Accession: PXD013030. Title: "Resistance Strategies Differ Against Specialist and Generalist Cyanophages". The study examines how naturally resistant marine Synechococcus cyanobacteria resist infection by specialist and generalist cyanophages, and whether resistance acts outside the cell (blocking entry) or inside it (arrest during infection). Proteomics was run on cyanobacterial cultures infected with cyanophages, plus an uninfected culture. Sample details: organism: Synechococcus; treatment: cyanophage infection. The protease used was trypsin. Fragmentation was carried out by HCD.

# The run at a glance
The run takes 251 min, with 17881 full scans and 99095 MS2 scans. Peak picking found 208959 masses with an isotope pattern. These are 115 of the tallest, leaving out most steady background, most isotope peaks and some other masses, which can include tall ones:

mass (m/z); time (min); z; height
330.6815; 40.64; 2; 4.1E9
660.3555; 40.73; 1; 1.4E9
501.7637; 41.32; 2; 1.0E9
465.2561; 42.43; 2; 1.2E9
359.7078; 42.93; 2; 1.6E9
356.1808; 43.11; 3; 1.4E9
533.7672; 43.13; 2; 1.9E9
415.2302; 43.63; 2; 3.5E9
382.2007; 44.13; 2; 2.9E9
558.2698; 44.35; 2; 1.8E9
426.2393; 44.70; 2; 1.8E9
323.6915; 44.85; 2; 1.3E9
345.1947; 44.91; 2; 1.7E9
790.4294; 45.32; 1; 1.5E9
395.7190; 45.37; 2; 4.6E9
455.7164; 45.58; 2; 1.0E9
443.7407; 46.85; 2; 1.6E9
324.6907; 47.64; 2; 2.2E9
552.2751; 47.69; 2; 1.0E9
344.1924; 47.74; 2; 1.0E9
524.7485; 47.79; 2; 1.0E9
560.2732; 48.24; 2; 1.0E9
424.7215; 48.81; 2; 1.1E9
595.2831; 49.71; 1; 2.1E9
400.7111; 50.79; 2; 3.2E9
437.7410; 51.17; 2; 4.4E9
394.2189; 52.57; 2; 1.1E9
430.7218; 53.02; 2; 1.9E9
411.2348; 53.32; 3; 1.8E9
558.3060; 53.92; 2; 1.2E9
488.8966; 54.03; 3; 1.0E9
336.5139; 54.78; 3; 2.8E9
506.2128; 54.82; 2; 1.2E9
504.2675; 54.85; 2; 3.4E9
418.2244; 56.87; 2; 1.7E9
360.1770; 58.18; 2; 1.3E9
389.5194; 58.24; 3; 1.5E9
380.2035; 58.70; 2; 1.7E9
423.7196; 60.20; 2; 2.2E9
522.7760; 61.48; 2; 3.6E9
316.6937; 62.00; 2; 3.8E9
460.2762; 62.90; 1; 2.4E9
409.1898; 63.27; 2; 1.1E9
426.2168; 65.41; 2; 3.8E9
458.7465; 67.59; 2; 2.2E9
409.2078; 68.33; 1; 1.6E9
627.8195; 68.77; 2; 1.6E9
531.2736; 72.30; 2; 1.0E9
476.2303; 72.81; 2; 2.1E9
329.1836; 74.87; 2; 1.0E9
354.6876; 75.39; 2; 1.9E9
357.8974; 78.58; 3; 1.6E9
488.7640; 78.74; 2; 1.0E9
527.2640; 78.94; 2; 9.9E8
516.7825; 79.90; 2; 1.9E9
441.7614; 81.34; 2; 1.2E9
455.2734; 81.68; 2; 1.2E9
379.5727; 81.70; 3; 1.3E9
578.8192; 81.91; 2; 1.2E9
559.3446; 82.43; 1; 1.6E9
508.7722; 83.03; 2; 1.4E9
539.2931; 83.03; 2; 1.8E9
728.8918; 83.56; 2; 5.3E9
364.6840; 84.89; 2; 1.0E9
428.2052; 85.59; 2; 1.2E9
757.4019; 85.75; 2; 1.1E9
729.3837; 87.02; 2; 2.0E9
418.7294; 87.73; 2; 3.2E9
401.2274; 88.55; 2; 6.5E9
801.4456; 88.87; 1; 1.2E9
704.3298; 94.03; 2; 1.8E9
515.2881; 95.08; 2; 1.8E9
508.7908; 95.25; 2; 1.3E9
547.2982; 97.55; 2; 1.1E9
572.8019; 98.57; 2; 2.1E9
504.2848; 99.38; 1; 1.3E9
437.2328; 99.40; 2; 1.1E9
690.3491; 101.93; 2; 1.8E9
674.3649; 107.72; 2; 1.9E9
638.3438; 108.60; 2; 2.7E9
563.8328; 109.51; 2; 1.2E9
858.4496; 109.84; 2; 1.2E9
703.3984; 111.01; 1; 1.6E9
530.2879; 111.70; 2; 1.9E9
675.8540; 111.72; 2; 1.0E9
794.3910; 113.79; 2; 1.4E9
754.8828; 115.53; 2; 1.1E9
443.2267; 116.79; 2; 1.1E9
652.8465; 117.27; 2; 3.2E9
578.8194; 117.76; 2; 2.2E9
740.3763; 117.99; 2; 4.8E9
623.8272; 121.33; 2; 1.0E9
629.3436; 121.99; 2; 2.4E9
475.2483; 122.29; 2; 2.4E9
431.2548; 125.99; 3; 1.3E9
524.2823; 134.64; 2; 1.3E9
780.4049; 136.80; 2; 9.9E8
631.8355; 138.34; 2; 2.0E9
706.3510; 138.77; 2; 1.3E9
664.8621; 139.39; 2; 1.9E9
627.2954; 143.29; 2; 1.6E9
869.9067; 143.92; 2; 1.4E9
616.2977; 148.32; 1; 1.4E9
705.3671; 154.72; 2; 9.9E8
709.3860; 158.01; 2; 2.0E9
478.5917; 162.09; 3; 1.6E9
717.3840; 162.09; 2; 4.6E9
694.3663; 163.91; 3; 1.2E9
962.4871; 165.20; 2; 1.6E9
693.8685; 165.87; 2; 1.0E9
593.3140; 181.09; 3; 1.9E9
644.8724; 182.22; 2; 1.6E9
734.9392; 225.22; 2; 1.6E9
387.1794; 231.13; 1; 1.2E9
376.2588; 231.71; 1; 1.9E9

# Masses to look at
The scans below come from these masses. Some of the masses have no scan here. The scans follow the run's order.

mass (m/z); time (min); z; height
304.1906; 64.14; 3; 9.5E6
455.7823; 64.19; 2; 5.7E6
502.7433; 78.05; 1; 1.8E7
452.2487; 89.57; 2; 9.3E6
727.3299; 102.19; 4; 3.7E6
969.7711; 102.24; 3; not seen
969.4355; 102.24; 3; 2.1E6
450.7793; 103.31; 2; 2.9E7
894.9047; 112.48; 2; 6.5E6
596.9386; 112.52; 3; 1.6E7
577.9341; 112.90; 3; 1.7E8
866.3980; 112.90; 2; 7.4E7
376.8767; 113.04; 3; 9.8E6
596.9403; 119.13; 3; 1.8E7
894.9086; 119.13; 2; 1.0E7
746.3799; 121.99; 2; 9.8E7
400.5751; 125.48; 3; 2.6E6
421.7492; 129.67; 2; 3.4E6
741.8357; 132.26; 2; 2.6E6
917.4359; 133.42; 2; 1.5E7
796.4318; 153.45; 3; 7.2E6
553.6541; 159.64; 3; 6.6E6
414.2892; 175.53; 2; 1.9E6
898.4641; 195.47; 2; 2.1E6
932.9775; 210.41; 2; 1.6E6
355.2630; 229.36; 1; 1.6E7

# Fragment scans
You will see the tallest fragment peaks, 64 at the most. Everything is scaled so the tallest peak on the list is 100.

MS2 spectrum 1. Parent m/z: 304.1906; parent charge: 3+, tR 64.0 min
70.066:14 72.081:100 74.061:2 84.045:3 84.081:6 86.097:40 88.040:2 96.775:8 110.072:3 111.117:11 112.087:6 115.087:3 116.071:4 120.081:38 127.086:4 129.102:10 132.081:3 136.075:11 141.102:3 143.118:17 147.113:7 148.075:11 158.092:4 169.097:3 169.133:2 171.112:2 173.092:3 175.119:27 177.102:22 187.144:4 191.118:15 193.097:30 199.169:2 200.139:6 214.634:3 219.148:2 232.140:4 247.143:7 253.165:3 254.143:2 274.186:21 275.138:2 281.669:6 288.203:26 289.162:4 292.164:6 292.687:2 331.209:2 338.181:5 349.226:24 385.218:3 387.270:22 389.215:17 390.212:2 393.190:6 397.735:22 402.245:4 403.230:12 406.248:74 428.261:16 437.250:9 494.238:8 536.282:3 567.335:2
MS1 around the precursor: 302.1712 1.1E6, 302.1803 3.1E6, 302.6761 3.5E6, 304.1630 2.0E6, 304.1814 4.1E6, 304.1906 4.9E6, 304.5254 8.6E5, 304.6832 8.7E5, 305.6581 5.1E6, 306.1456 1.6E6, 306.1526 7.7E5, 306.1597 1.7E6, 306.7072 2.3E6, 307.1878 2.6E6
Annotation: 70.07 (Imm-P), 72.08 (Imm-V), 86.10 (Imm-L/I), 112.09 (Imm-R-NH3), 158.09 (y1-NH3), 175.12 (y1), 214.63 (y4++), 232.14 (y2), 292.69 (y5++), 331.21 (y3), 349.23 (y6++), 397.74 (y7-NH3++), 406.25 (y7++), 428.26 (y4), 567.34 (y5-NH3)
Peptide matches:
#1 VNLRPVGR 99%

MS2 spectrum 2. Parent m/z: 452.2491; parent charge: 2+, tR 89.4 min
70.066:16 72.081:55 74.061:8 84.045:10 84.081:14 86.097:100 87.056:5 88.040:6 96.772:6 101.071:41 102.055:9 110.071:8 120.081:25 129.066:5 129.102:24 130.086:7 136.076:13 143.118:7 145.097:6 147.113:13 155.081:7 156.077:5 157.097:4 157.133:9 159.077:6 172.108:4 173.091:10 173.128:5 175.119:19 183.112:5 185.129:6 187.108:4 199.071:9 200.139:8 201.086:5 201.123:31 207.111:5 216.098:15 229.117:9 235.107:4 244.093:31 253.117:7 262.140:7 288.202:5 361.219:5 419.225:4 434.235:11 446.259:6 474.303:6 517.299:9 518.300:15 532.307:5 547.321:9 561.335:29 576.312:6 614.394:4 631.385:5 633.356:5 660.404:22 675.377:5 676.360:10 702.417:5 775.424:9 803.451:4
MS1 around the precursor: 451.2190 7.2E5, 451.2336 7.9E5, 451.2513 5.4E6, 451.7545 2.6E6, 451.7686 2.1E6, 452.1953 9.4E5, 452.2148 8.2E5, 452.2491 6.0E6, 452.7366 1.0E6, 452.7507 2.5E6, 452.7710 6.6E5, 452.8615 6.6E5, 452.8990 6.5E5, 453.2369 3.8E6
Annotation: 72.08 (Imm-V), 86.10 (Imm-L/I), 88.04 (Imm-D), 101.07 (a1), 129.07 (b1), 173.13 (int(SL-CO)), 175.12 (y1), 183.11 (int(SL-H2O)), 187.11 (int(VS)), 201.12 (int(SL)), 216.10 (a2), 244.09 (b2), 361.22 (y3), 474.30 (y4), 561.34 (y5), 660.40 (y6), 775.42 (y7)
Peptide matches:
#1 (+57.02)-ADVSLSVR 80%

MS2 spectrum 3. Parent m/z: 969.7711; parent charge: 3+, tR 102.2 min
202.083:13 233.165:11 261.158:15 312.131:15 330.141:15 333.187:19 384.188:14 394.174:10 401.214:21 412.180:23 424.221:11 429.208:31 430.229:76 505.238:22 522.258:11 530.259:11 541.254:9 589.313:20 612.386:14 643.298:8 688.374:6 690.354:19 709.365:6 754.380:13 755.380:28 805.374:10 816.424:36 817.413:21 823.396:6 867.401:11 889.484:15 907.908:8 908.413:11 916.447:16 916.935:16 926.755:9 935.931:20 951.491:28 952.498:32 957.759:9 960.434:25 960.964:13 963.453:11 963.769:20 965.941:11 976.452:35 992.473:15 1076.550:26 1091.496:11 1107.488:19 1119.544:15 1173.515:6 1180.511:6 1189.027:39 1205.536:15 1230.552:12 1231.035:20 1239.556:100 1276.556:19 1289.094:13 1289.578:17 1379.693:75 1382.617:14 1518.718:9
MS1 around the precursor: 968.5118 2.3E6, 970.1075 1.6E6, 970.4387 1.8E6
Annotation: 312.13 (b4-H2O), 330.14 (b4), 333.19 (y3), 401.21 (a5), 412.18 (b5-NH3), 429.21 (b5), 505.24 (y5), 530.26 (b6), 816.42 (y8), 963.77 (prec-H2O+++), 976.45 (y9), 1091.50 (y10), 1173.52 (b11), 1180.51 (y21-H2O++), 1205.54 (y11), 1230.55 (b23++), 1231.04 (y22-H2O++), 1276.56 (y12), 1289.58 (y23++)
Peptide matches:
#1 GASNVTYDDIHNTGK(+58.01)ANDC(+57.02)PTIGDSAR 35%

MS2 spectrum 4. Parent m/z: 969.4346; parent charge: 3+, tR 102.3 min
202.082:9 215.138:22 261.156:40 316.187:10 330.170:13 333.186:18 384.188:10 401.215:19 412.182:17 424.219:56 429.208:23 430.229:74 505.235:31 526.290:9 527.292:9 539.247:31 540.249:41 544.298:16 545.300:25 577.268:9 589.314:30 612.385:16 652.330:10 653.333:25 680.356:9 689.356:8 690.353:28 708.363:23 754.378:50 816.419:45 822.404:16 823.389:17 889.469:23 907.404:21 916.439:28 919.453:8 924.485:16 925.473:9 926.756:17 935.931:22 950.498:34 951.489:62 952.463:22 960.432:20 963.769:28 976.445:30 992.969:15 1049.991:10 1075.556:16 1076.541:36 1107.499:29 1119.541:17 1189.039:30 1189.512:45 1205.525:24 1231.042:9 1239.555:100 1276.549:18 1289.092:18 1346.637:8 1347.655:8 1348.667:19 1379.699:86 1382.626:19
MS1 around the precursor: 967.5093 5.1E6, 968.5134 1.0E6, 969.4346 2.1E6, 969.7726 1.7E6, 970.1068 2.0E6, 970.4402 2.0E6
Annotation: 333.19 (y3), 401.22 (a5), 412.18 (b5-NH3), 429.21 (b5), 505.24 (y5), 816.42 (y8), 926.76 (y25+++), 935.93 (y17++), 963.77 (prec-NH3+++), 976.45 (y9), 1049.99 (y19++), 1107.50 (y20++), 1189.04 (y21++), 1205.53 (y11), 1231.04 (y22-NH3++), 1239.56 (y22++), 1276.55 (y12), 1289.09 (y23++)
Peptide matches:
#1 GASNVTYDDIH(+57.02)NTGKANDC(+57.02)PTIGDSAR 20%
#2 GASNVTYDDIHNTGK(+57.02)ANDC(+57.02)PTIGDSAR 15%
The peaks do not settle the modification site.

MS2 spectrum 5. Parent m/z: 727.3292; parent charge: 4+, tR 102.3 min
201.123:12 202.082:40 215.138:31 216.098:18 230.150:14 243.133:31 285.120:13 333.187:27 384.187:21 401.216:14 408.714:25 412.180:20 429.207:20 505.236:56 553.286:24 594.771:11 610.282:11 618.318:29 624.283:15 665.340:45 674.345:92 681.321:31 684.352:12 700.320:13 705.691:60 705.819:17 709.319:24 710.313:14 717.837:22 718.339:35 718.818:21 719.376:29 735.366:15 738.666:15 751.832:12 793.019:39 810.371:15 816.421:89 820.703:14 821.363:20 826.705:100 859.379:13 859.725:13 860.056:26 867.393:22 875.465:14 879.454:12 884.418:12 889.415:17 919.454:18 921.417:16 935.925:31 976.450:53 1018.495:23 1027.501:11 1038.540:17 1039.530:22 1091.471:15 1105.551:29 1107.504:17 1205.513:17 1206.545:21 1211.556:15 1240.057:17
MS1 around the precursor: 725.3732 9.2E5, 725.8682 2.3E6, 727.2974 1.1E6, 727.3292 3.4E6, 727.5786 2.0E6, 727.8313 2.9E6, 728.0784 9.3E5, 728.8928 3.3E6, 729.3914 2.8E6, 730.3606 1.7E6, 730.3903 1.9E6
Annotation: 201.12 (int(VT)), 202.08 (int(SN)), 215.14 (int(TI)), 216.10 (b3), 333.19 (y3), 401.22 (a5), 408.71 (y8++), 412.18 (b5-NH3), 429.21 (b5), 505.24 (y5), 618.32 (y6), 624.28 (y17+++), 700.32 (y19+++), 719.38 (y7), 738.67 (y20+++), 793.02 (y21+++), 810.37 (y15++), 816.42 (y8), 826.71 (y22+++), 859.73 (y23+++), 860.06 (y23+++ M+1), 867.39 (y16++), 935.93 (y17++), 976.45 (y9), 1091.47 (y10), 1107.50 (y20++), 1205.51 (y11)
Peptide matches:
#1 GASNVTYDDIHNTGK(+57.02)ANDC(+57.02)PTIGDSAR 65%

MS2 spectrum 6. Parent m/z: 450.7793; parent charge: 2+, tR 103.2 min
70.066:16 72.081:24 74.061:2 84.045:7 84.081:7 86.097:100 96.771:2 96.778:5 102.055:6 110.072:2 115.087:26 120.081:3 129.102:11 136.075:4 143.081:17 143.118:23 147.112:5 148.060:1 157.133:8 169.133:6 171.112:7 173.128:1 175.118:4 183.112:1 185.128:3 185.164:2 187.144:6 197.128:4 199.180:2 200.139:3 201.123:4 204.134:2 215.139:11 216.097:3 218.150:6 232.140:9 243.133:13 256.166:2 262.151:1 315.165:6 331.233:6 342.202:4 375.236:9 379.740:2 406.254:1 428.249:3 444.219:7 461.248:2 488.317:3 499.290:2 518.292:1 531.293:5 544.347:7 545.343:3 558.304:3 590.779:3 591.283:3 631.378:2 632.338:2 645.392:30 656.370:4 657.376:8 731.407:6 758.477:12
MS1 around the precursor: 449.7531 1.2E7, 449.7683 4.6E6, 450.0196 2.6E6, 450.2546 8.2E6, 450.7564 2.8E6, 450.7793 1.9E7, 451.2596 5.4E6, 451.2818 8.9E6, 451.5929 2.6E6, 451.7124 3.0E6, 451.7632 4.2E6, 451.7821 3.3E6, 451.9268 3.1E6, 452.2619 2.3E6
Annotation: 72.08 (Imm-V), 74.06 (Imm-T), 84.08 (Imm-K-NH3), 86.10 (Imm-L/I), 115.09 (a2), 129.10 (y1-H2O), 143.08 (b2), 147.11 (y1), 157.13 (int(AI-CO)), 185.13 (int(AI)), 187.14 (int(IT-CO)), 197.13 (int(IT-H2O)), 200.14 (y2-H2O), 201.12 (y2-NH3), 215.14 (int(IT)), 216.10 (int(TN)), 218.15 (y2), 256.17 (b3), 315.17 (int(TNV)), 331.23 (y3), 379.74 (y7++), 406.25 (y8-H2O++), 428.25 (int(ITNV)), 544.35 (y5), 645.39 (y6), 758.48 (y7)
Peptide matches:
#1 AAITNVLAK 99%

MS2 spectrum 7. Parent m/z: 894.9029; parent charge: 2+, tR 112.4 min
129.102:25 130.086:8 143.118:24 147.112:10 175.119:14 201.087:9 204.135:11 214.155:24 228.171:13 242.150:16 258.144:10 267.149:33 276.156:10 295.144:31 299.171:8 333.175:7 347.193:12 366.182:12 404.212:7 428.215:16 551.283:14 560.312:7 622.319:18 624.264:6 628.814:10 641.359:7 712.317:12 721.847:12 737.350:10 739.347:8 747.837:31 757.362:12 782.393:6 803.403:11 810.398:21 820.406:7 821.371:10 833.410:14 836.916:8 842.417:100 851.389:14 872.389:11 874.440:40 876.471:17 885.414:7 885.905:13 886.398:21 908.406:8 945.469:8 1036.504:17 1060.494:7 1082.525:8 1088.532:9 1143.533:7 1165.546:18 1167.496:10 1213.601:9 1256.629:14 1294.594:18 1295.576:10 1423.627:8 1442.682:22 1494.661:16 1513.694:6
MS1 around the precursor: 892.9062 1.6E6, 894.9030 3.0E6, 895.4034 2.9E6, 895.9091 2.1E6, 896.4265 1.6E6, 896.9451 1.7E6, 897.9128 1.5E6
Annotation: 129.10 (y1-H2O), 130.09 (y1-NH3), 147.11 (y1), 258.14 (y2-H2O), 267.15 (a2), 276.16 (y2), 295.14 (b2), 347.19 (y3), 366.18 (b3), 551.28 (y5), 622.32 (y6), 624.26 (b5), 712.32 (y12++), 737.35 (y7), 747.84 (y13++), 821.37 (y14++), 851.39 (y8), 885.91 (prec-H2O++), 886.40 (prec-NH3++), 1036.50 (y9), 1165.55 (y10), 1167.50 (b9), 1294.59 (y11), 1423.63 (y12), 1494.66 (y13)
Peptide matches:
#1 FFAEEEK(+57.02)NDAGFAEK 70%

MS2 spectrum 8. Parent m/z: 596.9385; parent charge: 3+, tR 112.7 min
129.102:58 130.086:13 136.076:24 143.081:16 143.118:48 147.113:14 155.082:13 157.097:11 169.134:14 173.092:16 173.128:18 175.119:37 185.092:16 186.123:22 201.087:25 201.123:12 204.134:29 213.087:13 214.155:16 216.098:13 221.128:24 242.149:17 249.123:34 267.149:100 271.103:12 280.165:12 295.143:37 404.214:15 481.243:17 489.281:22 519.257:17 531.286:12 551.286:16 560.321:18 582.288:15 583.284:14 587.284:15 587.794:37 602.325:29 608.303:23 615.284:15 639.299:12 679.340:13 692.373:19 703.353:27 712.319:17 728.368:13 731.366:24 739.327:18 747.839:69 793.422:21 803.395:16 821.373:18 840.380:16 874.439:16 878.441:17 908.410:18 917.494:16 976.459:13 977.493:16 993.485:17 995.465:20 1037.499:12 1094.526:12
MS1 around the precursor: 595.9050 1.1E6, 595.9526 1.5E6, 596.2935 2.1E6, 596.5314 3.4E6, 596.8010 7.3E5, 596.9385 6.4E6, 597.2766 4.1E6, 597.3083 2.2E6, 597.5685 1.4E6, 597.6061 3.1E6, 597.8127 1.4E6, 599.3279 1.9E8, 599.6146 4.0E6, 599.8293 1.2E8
Annotation: 129.10 (y1-H2O), 130.09 (y1-NH3), 147.11 (y1), 267.15 (a2), 295.14 (b2), 404.21 (y3), 551.29 (y4), 608.30 (y5), 679.34 (y6), 712.32 (y12++), 739.33 (y13-NH3++), 747.84 (y13++), 821.37 (y14++), 908.41 (y8)
Peptide matches:
#1 FFAEEEKNDAGFAE(+57.02)K 70%

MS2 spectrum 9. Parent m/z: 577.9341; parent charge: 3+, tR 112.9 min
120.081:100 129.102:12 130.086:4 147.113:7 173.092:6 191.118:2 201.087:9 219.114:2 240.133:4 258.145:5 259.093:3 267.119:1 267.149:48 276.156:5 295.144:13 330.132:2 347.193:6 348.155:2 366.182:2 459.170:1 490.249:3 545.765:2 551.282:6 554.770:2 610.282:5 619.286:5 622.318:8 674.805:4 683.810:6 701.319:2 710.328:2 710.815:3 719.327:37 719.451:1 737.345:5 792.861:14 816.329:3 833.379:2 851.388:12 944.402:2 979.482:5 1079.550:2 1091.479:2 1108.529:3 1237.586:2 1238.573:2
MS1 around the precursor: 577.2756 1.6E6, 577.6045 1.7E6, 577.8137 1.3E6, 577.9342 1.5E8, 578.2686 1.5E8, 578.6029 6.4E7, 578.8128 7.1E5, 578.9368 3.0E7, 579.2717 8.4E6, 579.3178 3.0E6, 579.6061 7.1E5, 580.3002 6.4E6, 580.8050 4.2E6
Annotation: 120.08 (Imm-F), 129.10 (y1-H2O), 130.09 (y1-NH3), 147.11 (y1), 173.09 (int(AE-CO)), 191.12 (int(FA-CO)), 201.09 (int(AE)), 219.11 (int(FA)), 258.15 (y2-H2O), 259.09 (int(EE)), 267.15 (a2), 276.16 (y2), 295.14 (b2), 330.13 (int(AEE)), 347.19 (y3), 348.16 (int(FAE)), 366.18 (b3), 459.17 (int(AEEE)), 490.25 (y9++), 545.77 (y10-H2O++), 551.28 (y5), 554.77 (y10++), 610.28 (y11-H2O++), 619.29 (y11++), 622.32 (y6), 674.81 (y12-H2O++), 683.81 (y12++), 710.33 (y13-H2O++), 710.82 (y13-NH3++), 719.33 (y13++), 737.35 (y7), 792.86 (y14++), 833.38 (y8-H2O), 851.39 (y8), 979.48 (y9), 1108.53 (y10)
Peptide matches:
#1 FFAEEEKNDAGFAEK 99%

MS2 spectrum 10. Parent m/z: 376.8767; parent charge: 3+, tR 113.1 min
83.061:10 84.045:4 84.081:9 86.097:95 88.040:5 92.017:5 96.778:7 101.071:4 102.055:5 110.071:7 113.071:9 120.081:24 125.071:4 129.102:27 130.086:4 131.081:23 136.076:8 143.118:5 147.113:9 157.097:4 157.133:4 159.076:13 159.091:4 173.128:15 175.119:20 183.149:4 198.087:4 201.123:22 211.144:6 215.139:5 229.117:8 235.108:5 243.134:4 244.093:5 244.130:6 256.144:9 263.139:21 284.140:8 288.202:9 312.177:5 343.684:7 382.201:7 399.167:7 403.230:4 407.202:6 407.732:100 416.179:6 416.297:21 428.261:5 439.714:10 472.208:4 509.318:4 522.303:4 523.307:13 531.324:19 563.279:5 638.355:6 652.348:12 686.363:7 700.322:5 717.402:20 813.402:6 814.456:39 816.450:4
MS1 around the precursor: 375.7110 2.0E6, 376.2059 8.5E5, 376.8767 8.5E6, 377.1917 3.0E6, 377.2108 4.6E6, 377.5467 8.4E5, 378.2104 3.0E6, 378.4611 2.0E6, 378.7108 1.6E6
Annotation: 84.08 (Imm-K-NH3), 86.10 (Imm-L/I), 88.04 (Imm-D), 129.10 (y1-H2O), 130.09 (y1-NH3), 131.08 (a2), 147.11 (y1), 157.10 (int(GV)), 159.08 (b2), 159.09 (Imm-W), 198.09 (b3-H2O), 201.12 (int(DL-CO)), 229.12 (int(DL)), 244.13 (int(SGV)), 256.14 (int(PW-CO)), 284.14 (int(PW)), 399.17 (int(PWD)), 407.73 (y6++), 416.30 (y3), 531.32 (y4), 717.40 (y5), 814.46 (y6)
Peptide matches:
#1 ASGVPWDLRK 99%

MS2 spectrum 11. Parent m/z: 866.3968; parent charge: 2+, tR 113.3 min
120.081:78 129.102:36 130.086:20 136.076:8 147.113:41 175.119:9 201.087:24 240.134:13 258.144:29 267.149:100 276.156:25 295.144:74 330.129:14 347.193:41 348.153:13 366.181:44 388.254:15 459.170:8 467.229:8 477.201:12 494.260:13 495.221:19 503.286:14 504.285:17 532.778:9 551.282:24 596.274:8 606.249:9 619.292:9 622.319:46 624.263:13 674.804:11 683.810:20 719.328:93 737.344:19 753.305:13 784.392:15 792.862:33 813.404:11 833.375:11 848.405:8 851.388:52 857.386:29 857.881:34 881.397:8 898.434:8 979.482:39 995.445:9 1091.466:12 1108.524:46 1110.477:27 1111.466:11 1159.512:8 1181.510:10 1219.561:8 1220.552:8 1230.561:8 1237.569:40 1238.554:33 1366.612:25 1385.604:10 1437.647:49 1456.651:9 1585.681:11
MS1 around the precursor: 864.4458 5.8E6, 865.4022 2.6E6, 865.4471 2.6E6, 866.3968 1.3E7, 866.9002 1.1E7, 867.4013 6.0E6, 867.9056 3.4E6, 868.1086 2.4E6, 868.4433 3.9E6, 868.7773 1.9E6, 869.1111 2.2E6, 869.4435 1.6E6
Same neutral mass as scan 9, at another charge and at about the same time. Recurring here: that scan's y7, y8, y9, y10, y11++, y12++, y13++ and y14++.
Annotation: 120.08 (Imm-F), 129.10 (y1-H2O), 130.09 (y1-NH3), 147.11 (y1), 201.09 (int(AE)), 258.14 (y2-H2O), 267.15 (a2), 276.16 (y2), 295.14 (b2), 330.13 (int(AEE)), 347.19 (y3), 348.15 (int(FAE)), 366.18 (b3), 459.17 (int(AEEE)), 467.23 (a4), 477.20 (int(FAEE)), 494.26 (y4), 495.22 (b4), 551.28 (y5), 596.27 (a5), 619.29 (y11++), 622.32 (y6), 624.26 (b5), 674.80 (y12-H2O++), 683.81 (y12++), 719.33 (y13++), 737.34 (y7), 753.31 (b6), 792.86 (y14++), 833.38 (y8-H2O), 851.39 (y8), 857.39 (prec-H2O++), 857.88 (prec-NH3++), 881.40 (b7), 979.48 (y9), 995.45 (b8), 1108.52 (y10), 1110.48 (b9), 1181.51 (b10), 1219.56 (y11-H2O), 1220.55 (y11-NH3), 1237.57 (y11), 1366.61 (y12), 1385.60 (b12), 1437.65 (y13), 1585.68 (b14)
Peptide matches:
#1 FFAEEEKNDAGFAEK 99%

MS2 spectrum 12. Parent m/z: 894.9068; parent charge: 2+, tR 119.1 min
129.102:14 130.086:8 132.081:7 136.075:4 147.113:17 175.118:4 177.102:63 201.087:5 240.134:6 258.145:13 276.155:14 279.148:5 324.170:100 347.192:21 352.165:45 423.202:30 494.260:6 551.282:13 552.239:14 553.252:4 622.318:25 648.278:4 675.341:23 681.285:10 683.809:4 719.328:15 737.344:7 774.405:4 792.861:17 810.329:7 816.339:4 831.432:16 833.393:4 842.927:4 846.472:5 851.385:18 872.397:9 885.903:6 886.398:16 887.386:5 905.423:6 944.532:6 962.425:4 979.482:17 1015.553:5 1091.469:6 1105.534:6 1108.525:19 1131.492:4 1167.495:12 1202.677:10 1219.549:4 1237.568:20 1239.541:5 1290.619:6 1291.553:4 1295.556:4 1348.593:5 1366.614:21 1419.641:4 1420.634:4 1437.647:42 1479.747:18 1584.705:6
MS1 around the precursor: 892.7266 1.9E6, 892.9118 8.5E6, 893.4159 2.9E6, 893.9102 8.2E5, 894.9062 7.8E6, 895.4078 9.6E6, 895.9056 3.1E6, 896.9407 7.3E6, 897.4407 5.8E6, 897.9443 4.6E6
Relative to scan 9, this peptide measures about 57.02 Da heavier. The peaks in common include scan 9's y6, y7, y8, y9, y10, y12++, y13++ and y14++. Moved by the same mass: scan 9's b2 to 352.17, b3 to 423.20.
Annotation: 129.10 (y1-H2O), 130.09 (y1-NH3), 147.11 (y1), 177.10 (a1), 201.09 (int(AE)), 258.15 (y2-H2O), 276.16 (y2), 324.17 (a2), 347.19 (y3), 352.17 (b2), 423.20 (b3), 494.26 (y4), 551.28 (y5), 552.24 (b4), 622.32 (y6), 648.28 (b11++), 681.29 (b5), 683.81 (y12++), 719.33 (y13++), 737.34 (y7), 792.86 (y14++), 810.33 (b6), 851.39 (y8), 885.90 (prec-H2O++), 886.40 (prec-NH3++), 979.48 (y9), 1108.53 (y10), 1167.50 (b9), 1219.55 (y11-H2O), 1237.57 (y11), 1295.56 (b11), 1348.59 (y12-H2O), 1366.61 (y12), 1419.64 (y13-H2O), 1420.63 (y13-H2O M+1), 1437.65 (y13), 1584.71 (y14)
Peptide matches:
#1 (+57.02)-FFAEEEKNDAGFAEK 85%

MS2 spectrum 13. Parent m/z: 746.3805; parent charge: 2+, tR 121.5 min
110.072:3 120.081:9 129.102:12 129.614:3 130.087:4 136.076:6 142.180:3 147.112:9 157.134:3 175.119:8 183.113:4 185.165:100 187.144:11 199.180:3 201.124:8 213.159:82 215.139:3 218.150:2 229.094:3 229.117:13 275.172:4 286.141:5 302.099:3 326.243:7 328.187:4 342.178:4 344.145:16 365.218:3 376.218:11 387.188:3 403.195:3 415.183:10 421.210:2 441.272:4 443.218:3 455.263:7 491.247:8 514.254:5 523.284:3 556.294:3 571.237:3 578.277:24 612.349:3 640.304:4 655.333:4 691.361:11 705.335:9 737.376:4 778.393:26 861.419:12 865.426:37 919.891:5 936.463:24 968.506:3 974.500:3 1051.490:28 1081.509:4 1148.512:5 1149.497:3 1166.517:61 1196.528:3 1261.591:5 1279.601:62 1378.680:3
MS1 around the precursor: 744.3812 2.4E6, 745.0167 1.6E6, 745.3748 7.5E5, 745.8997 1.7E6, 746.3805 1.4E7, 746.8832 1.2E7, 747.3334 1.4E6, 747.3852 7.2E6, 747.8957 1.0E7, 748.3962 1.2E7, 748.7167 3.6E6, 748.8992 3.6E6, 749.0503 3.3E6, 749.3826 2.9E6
Annotation: 129.10 (y1-H2O), 130.09 (y1-NH3), 147.11 (y1), 183.11 (int(SL-H2O)), 185.17 (a2), 201.12 (int(SL)), 213.16 (b2), 229.12 (int(ID)), 275.17 (y2), 302.10 (int(DDA)), 326.24 (b3), 328.19 (int(VID)), 344.15 (int(IDD)), 376.22 (y3), 415.18 (int(IDDA)), 441.27 (b4), 491.25 (y4), 556.29 (b5), 578.28 (y5), 640.30 (y12++), 691.36 (y6), 737.38 (prec-H2O++), 778.39 (y7), 865.43 (y8), 936.46 (y9), 1051.49 (y10), 1148.51 (y11-H2O), 1149.50 (y11-NH3), 1166.52 (y11), 1261.59 (y12-H2O), 1279.60 (y12), 1378.68 (y13)
Peptide matches:
#1 LVIDDASSLSDTQK 99%

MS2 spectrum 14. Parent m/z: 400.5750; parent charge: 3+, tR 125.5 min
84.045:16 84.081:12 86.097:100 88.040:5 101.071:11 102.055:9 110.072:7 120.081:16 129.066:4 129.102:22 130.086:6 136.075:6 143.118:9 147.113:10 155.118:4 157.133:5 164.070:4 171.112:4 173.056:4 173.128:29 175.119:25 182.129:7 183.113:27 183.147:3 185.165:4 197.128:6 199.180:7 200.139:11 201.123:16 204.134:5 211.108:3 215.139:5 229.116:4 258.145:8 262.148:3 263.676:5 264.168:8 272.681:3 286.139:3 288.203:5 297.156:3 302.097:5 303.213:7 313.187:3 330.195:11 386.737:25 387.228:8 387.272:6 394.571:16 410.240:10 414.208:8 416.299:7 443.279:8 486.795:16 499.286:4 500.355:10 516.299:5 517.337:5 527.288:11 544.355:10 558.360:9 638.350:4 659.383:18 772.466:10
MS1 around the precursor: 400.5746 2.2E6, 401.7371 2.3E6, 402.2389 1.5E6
Annotation: 84.05 (Imm-Q-NH3), 84.08 (Imm-K-NH3), 86.10 (Imm-L/I), 88.04 (Imm-D), 101.07 (a1), 173.13 (int(SL-CO)), 175.12 (y1), 183.11 (int(SL-H2O)), 200.14 (a2), 201.12 (int(SL)), 211.11 (b2-NH3), 229.12 (int(ID)), 264.17 (y4-NH3++), 272.68 (y4++), 297.16 (b3-H2O), 303.21 (y2), 330.20 (y5++), 386.74 (y6++), 394.57 (prec-H2O+++), 410.24 (b4-H2O), 416.30 (y3), 443.28 (y7++), 486.80 (y8++), 544.36 (y4), 638.35 (b6-H2O), 659.38 (y5), 772.47 (y6)
Peptide matches:
#1 QVSLIDQLKR 99%

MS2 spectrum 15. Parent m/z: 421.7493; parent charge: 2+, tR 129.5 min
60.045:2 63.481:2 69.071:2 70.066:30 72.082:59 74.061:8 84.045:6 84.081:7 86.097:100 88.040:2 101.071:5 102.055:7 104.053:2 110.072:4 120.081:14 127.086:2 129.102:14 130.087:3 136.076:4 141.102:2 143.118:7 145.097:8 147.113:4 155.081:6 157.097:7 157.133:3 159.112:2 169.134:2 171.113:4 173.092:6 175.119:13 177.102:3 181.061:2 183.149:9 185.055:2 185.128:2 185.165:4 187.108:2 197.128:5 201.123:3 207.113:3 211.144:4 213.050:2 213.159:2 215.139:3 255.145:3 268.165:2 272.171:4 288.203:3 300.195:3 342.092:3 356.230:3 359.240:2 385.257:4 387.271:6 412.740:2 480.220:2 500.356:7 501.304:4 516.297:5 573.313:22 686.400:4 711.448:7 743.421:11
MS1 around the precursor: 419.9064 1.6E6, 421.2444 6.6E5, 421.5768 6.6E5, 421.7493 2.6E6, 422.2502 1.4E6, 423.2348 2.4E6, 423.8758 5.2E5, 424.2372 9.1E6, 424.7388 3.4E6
Annotation: 70.07 (Imm-P), 72.08 (Imm-V), 86.10 (Imm-L/I), 104.05 (Imm-M), 129.10 (a2), 143.12 (int(GL-CO)), 157.10 (b2), 171.11 (int(GL)), 175.12 (y1), 183.15 (int(LP-CO)), 211.14 (int(LP)), 255.15 (y2-NH3), 272.17 (y2), 385.26 (y3), 412.74 (prec-H2O++), 516.30 (y4), 573.31 (y5), 686.40 (y6), 743.42 (y7)
Peptide matches:
#1 VGLGMLPR 99%

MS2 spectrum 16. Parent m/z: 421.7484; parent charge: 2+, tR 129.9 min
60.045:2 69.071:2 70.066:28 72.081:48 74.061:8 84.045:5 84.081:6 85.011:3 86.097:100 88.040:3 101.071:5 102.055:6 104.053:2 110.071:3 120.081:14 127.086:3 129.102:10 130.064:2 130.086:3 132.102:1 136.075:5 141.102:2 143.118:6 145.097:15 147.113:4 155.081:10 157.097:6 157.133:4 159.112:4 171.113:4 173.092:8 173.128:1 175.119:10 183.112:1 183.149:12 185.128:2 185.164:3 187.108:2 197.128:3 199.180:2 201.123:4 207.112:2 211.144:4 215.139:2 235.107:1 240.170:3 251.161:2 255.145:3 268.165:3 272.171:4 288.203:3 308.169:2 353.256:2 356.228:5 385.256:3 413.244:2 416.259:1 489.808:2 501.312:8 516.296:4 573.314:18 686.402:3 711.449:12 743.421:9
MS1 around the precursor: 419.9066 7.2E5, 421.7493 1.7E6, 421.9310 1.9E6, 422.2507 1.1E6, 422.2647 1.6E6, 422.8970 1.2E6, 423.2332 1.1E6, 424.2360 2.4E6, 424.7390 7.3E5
The same precursor as scan 15 and at about the same time. Shared peaks include that scan's b2, y1, y2, y3, y4, y5, y6 and y7.
Annotation: 70.07 (Imm-P), 72.08 (Imm-V), 86.10 (Imm-L/I), 104.05 (Imm-M), 129.10 (a2), 143.12 (int(GL-CO)), 157.10 (b2), 171.11 (int(GL)), 175.12 (y1), 183.15 (int(LP-CO)), 211.14 (int(LP)), 255.15 (y2-NH3), 272.17 (y2), 385.26 (y3), 516.30 (y4), 573.31 (y5), 686.40 (y6), 743.42 (y7)
Peptide matches:
#1 VGLGMLPR 99%

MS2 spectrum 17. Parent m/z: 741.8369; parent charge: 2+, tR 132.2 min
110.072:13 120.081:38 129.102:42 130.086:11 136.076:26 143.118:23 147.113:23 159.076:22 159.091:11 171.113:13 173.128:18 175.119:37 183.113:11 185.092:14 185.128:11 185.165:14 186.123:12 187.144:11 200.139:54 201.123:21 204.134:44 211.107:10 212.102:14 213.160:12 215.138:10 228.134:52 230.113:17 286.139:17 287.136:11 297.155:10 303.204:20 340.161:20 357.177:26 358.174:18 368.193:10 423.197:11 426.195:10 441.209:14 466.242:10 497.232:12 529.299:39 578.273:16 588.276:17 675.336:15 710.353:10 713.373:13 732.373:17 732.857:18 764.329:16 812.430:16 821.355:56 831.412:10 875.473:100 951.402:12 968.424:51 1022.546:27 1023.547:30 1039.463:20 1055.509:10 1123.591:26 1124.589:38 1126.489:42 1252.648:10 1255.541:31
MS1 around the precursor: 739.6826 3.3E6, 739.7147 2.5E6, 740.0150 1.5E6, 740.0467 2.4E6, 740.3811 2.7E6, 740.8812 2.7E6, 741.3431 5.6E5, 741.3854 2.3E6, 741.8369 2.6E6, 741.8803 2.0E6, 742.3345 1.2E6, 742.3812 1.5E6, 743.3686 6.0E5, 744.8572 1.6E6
Annotation: 120.08 (Imm-F), 175.12 (y1), 200.14 (a2), 211.11 (b2-NH3), 228.13 (b2), 357.18 (b3), 426.20 (b4-H2O), 497.23 (b5-H2O), 578.27 (y5), 764.33 (y7), 821.36 (y8), 951.40 (y9-NH3), 968.42 (y9), 1039.46 (y10), 1126.49 (y11), 1255.54 (y12)
Peptide matches:
#1 NLESAFGGESMANR 99%

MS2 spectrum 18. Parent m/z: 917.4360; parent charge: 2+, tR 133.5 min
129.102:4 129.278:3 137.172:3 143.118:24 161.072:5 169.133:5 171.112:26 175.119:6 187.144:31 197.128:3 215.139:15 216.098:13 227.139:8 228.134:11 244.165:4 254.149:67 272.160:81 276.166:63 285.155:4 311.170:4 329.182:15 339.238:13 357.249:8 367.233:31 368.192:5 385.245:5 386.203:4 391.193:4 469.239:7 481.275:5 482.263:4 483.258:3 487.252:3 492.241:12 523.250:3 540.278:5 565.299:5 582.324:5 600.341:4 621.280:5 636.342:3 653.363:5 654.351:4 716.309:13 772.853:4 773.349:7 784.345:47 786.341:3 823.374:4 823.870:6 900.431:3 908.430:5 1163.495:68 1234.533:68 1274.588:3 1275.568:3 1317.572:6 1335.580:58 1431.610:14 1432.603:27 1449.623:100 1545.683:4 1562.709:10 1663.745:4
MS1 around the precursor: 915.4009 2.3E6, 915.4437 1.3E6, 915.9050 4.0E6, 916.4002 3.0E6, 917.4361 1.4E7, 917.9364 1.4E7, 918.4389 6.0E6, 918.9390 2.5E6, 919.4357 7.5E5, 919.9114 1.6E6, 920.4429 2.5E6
Annotation: 143.12 (a2), 171.11 (b2), 175.12 (y1), 187.14 (int(IT-CO)), 197.13 (int(IT-H2O)), 215.14 (int(IT)), 216.10 (int(NT)), 228.13 (int(IN)), 244.17 (a3), 254.15 (b3-H2O), 272.16 (b3), 311.17 (int(TIN-H2O)), 329.18 (int(TIN)), 357.25 (a4), 367.23 (b4-H2O), 385.25 (b4), 481.28 (b5-H2O), 482.26 (b5-NH3), 582.32 (b6-H2O), 600.34 (b6), 653.36 (b7-H2O), 654.35 (b7-NH3), 716.31 (y12-H2O++), 773.35 (y13-NH3++), 823.37 (y14-H2O++), 823.87 (y14-NH3++), 908.43 (prec-H2O++), 1163.50 (y9), 1234.53 (y10), 1317.57 (y11-H2O), 1335.58 (y11), 1431.61 (y12-H2O), 1432.60 (y12-NH3), 1449.62 (y12), 1545.68 (y13-NH3), 1562.71 (y13), 1663.75 (y14)
Peptide matches:
#1 GITINTAHVEYETDS(+27.99)R 60%
#2 GITINTAHVEYET(+27.99)DSR 20%
The peaks do not settle the modification site.

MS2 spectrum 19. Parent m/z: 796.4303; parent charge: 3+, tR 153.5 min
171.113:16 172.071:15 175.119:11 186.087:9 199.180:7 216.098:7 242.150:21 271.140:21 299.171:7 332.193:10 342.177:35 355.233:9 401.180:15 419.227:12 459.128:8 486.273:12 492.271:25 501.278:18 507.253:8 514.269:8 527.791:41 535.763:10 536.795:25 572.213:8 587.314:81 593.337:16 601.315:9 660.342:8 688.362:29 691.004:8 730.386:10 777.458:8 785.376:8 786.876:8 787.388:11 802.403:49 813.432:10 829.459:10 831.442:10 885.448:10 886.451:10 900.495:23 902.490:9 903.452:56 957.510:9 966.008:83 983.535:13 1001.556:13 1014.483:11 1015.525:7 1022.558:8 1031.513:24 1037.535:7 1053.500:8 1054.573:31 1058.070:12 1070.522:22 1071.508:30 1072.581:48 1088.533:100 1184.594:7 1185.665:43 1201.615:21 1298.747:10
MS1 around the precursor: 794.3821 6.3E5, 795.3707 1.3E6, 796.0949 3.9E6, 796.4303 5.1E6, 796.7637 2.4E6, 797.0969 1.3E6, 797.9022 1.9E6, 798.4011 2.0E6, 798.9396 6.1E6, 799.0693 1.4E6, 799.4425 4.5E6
Annotation: 171.11 (b2), 186.09 (int(GQ)), 216.10 (int(TN)), 242.15 (b3), 299.17 (int(IGQ)), 332.19 (y4), 355.23 (b4), 401.18 (int(GQTN)), 419.23 (y5), 486.27 (b5), 507.25 (y11-H2O++), 535.76 (y12-H2O++), 587.31 (y7), 601.32 (y13++), 688.36 (y8), 785.38 (y9-NH3), 802.40 (y9), 885.45 (y10-H2O), 886.45 (y10-H2O M+1), 903.45 (y10), 1014.48 (y11-NH3), 1031.51 (y11), 1070.52 (y12-H2O), 1071.51 (y12-NH3), 1088.53 (y12), 1184.59 (y13-NH3), 1201.62 (y13)
Peptide matches:
#1 AVAIMK(+58.01)SAATALIGQTNTPASGGAK 35%

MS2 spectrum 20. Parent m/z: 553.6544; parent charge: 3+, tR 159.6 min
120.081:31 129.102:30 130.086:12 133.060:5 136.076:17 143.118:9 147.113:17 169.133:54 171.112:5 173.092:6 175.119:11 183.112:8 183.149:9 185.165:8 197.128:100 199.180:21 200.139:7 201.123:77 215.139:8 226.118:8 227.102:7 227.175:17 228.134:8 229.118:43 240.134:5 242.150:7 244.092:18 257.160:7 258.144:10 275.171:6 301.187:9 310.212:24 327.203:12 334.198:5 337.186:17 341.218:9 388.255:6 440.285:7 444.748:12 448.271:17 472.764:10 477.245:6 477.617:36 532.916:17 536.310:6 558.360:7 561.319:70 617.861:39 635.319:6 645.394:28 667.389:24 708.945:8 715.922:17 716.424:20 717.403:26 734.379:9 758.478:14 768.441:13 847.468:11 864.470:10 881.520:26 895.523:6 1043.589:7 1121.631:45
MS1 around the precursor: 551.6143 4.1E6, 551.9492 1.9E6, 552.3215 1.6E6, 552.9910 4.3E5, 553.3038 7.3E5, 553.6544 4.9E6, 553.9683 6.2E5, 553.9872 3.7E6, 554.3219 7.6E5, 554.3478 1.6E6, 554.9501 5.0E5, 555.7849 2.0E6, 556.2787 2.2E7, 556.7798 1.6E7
Annotation: 129.10 (y1-H2O), 130.09 (y1-NH3), 147.11 (y1), 201.12 (a2), 229.12 (b2), 257.16 (y2-H2O), 258.14 (y2-NH3), 275.17 (y2), 310.21 (int(PVI)), 341.22 (int(VLQ)), 388.26 (y3), 448.27 (y8++), 477.25 (int(IPEH)), 477.62 (y13+++), 536.31 (int(PVIPE)), 558.36 (y5), 561.32 (y10++), 617.86 (y11++), 645.39 (y6), 667.39 (y12++), 715.92 (y13++), 716.42 (y13++ M+1), 758.48 (y7), 1121.63 (y10)
Peptide matches:
#1 VEPVIPEHLSAVLQK 99%

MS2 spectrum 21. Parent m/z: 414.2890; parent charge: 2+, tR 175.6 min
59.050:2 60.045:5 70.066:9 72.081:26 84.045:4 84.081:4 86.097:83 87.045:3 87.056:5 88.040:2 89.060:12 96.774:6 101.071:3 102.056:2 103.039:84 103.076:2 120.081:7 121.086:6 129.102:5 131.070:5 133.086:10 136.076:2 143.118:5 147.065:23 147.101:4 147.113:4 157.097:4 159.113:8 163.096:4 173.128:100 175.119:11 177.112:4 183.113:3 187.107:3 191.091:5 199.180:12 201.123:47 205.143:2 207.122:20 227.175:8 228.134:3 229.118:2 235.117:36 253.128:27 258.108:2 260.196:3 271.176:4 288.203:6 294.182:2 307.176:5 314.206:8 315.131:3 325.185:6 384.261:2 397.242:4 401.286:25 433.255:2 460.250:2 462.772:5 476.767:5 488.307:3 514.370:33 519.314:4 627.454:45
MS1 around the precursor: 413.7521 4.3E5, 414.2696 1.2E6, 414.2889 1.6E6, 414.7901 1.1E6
Annotation: 60.05 (Imm-S), 86.10 (Imm-L/I), 173.13 (a2), 175.12 (y1), 183.11 (b2-H2O), 199.18 (int(LL-CO)), 201.12 (b2), 227.18 (int(LL)), 271.18 (y2-NH3), 288.20 (y2), 314.21 (b3), 384.26 (y3-NH3), 401.29 (y3), 514.37 (y4), 627.45 (y5)
Peptide matches:
#1 LSLLLLR 95%

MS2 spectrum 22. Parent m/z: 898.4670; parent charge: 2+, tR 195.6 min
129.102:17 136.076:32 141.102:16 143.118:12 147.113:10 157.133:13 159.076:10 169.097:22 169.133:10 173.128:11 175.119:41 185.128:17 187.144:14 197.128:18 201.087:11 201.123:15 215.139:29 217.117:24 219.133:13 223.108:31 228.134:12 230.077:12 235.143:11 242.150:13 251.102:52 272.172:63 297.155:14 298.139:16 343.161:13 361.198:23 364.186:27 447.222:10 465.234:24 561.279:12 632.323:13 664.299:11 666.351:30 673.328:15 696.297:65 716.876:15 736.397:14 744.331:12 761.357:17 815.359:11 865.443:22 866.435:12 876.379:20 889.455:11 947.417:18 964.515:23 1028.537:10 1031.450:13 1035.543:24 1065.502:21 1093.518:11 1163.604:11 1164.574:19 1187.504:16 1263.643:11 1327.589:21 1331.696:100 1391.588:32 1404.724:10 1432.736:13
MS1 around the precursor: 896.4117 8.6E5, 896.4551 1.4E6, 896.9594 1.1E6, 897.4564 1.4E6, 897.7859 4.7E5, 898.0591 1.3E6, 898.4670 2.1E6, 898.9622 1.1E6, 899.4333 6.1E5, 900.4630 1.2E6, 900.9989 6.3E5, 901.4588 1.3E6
Annotation: 136.08 (Imm-Y), 175.12 (y1), 223.11 (a2), 251.10 (b2), 297.16 (int(PAQ)), 364.19 (b3), 447.22 (b4-H2O), 465.23 (b4), 666.35 (y12++), 716.88 (y13++), 736.40 (y6), 865.44 (y7), 889.46 (prec-H2O++), 964.52 (y8), 1035.54 (y9), 1163.60 (y10), 1331.70 (y12), 1432.74 (y13)
Peptide matches:
#1 SYLTPAQAVEYGLIDR 99%

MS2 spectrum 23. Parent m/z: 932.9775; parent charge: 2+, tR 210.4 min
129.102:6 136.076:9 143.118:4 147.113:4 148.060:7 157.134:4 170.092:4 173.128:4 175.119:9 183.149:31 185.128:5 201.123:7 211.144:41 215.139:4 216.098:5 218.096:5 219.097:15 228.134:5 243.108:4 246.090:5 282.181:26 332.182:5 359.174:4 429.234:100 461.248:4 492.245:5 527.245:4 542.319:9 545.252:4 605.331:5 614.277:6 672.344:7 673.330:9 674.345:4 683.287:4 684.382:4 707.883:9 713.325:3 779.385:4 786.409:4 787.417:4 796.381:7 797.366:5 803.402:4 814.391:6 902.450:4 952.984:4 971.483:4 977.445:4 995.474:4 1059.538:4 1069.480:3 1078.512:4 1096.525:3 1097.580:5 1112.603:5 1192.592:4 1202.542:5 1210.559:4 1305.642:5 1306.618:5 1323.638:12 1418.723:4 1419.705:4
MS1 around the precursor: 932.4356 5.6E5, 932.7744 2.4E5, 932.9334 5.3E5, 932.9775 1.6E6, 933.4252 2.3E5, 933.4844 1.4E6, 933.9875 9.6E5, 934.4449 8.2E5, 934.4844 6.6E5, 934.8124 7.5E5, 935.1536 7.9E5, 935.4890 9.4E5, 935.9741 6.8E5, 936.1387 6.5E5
Annotation: 136.08 (Imm-Y), 148.06 (y1), 157.13 (int(LA-CO)), 173.13 (a2), 183.15 (int(IP-CO)), 185.13 (int(LA)), 201.12 (b2), 211.14 (int(IP)), 216.10 (int(NT)), 219.10 (y2), 228.13 (int(LN)), 282.18 (int(PLA)), 332.18 (y3), 429.23 (y4), 492.25 (int(IYTN)), 527.25 (b5-H2O), 542.32 (y5), 545.25 (b5), 614.28 (b6-H2O), 814.39 (b8-H2O), 977.45 (b9-H2O), 995.47 (b9), 1078.51 (b10-H2O), 1096.53 (b10), 1210.56 (b11), 1305.64 (b12-H2O), 1306.62 (b12-NH3), 1323.64 (b12), 1418.72 (b13-H2O), 1419.71 (b13-NH3)
Peptide matches:
#1 SLNTESSIYTNIIPLAE 99%

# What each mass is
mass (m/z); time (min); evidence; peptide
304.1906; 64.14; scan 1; VNLRPVGR
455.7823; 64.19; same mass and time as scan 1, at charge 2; VNLRPVGR
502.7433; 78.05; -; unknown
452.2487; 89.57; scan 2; (+57.02)-ADVSLSVR (uncertain)
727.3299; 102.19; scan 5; GASNVTYDDIHNTGK(+57.02)ANDC(+57.02)PTIGDSAR (uncertain)
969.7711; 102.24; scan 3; GASNVTYDDIHNTGK(+58.01)ANDC(+57.02)PTIGDSAR (only a guess)
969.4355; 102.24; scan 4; GASNVTYDDIH(+57.02)NTGKANDC(+57.02)PTIGDSAR (only a guess)
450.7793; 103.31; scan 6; AAITNVLAK
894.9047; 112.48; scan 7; FFAEEEK(+57.02)NDAGFAEK (uncertain)
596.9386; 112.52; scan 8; FFAEEEKNDAGFAE(+57.02)K (uncertain)
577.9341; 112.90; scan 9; FFAEEEKNDAGFAEK
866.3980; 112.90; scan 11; FFAEEEKNDAGFAEK
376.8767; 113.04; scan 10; ASGVPWDLRK
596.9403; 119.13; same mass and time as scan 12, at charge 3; (+57.02)-FFAEEEKNDAGFAEK
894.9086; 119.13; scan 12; (+57.02)-FFAEEEKNDAGFAEK
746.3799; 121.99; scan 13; LVIDDASSLSDTQK
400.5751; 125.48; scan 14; QVSLIDQLKR
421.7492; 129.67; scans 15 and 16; VGLGMLPR
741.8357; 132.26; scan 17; NLESAFGGESMANR
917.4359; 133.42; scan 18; GITINTAHVEYETDS(+27.99)R (uncertain)
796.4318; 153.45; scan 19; AVAIMK(+58.01)SAATALIGQTNTPASGGAK (only a guess)
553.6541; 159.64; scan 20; VEPVIPEHLSAVLQK
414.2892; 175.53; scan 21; LSLLLLR
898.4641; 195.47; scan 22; SYLTPAQAVEYGLIDR
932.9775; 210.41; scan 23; SLNTESSIYTNIIPLAE
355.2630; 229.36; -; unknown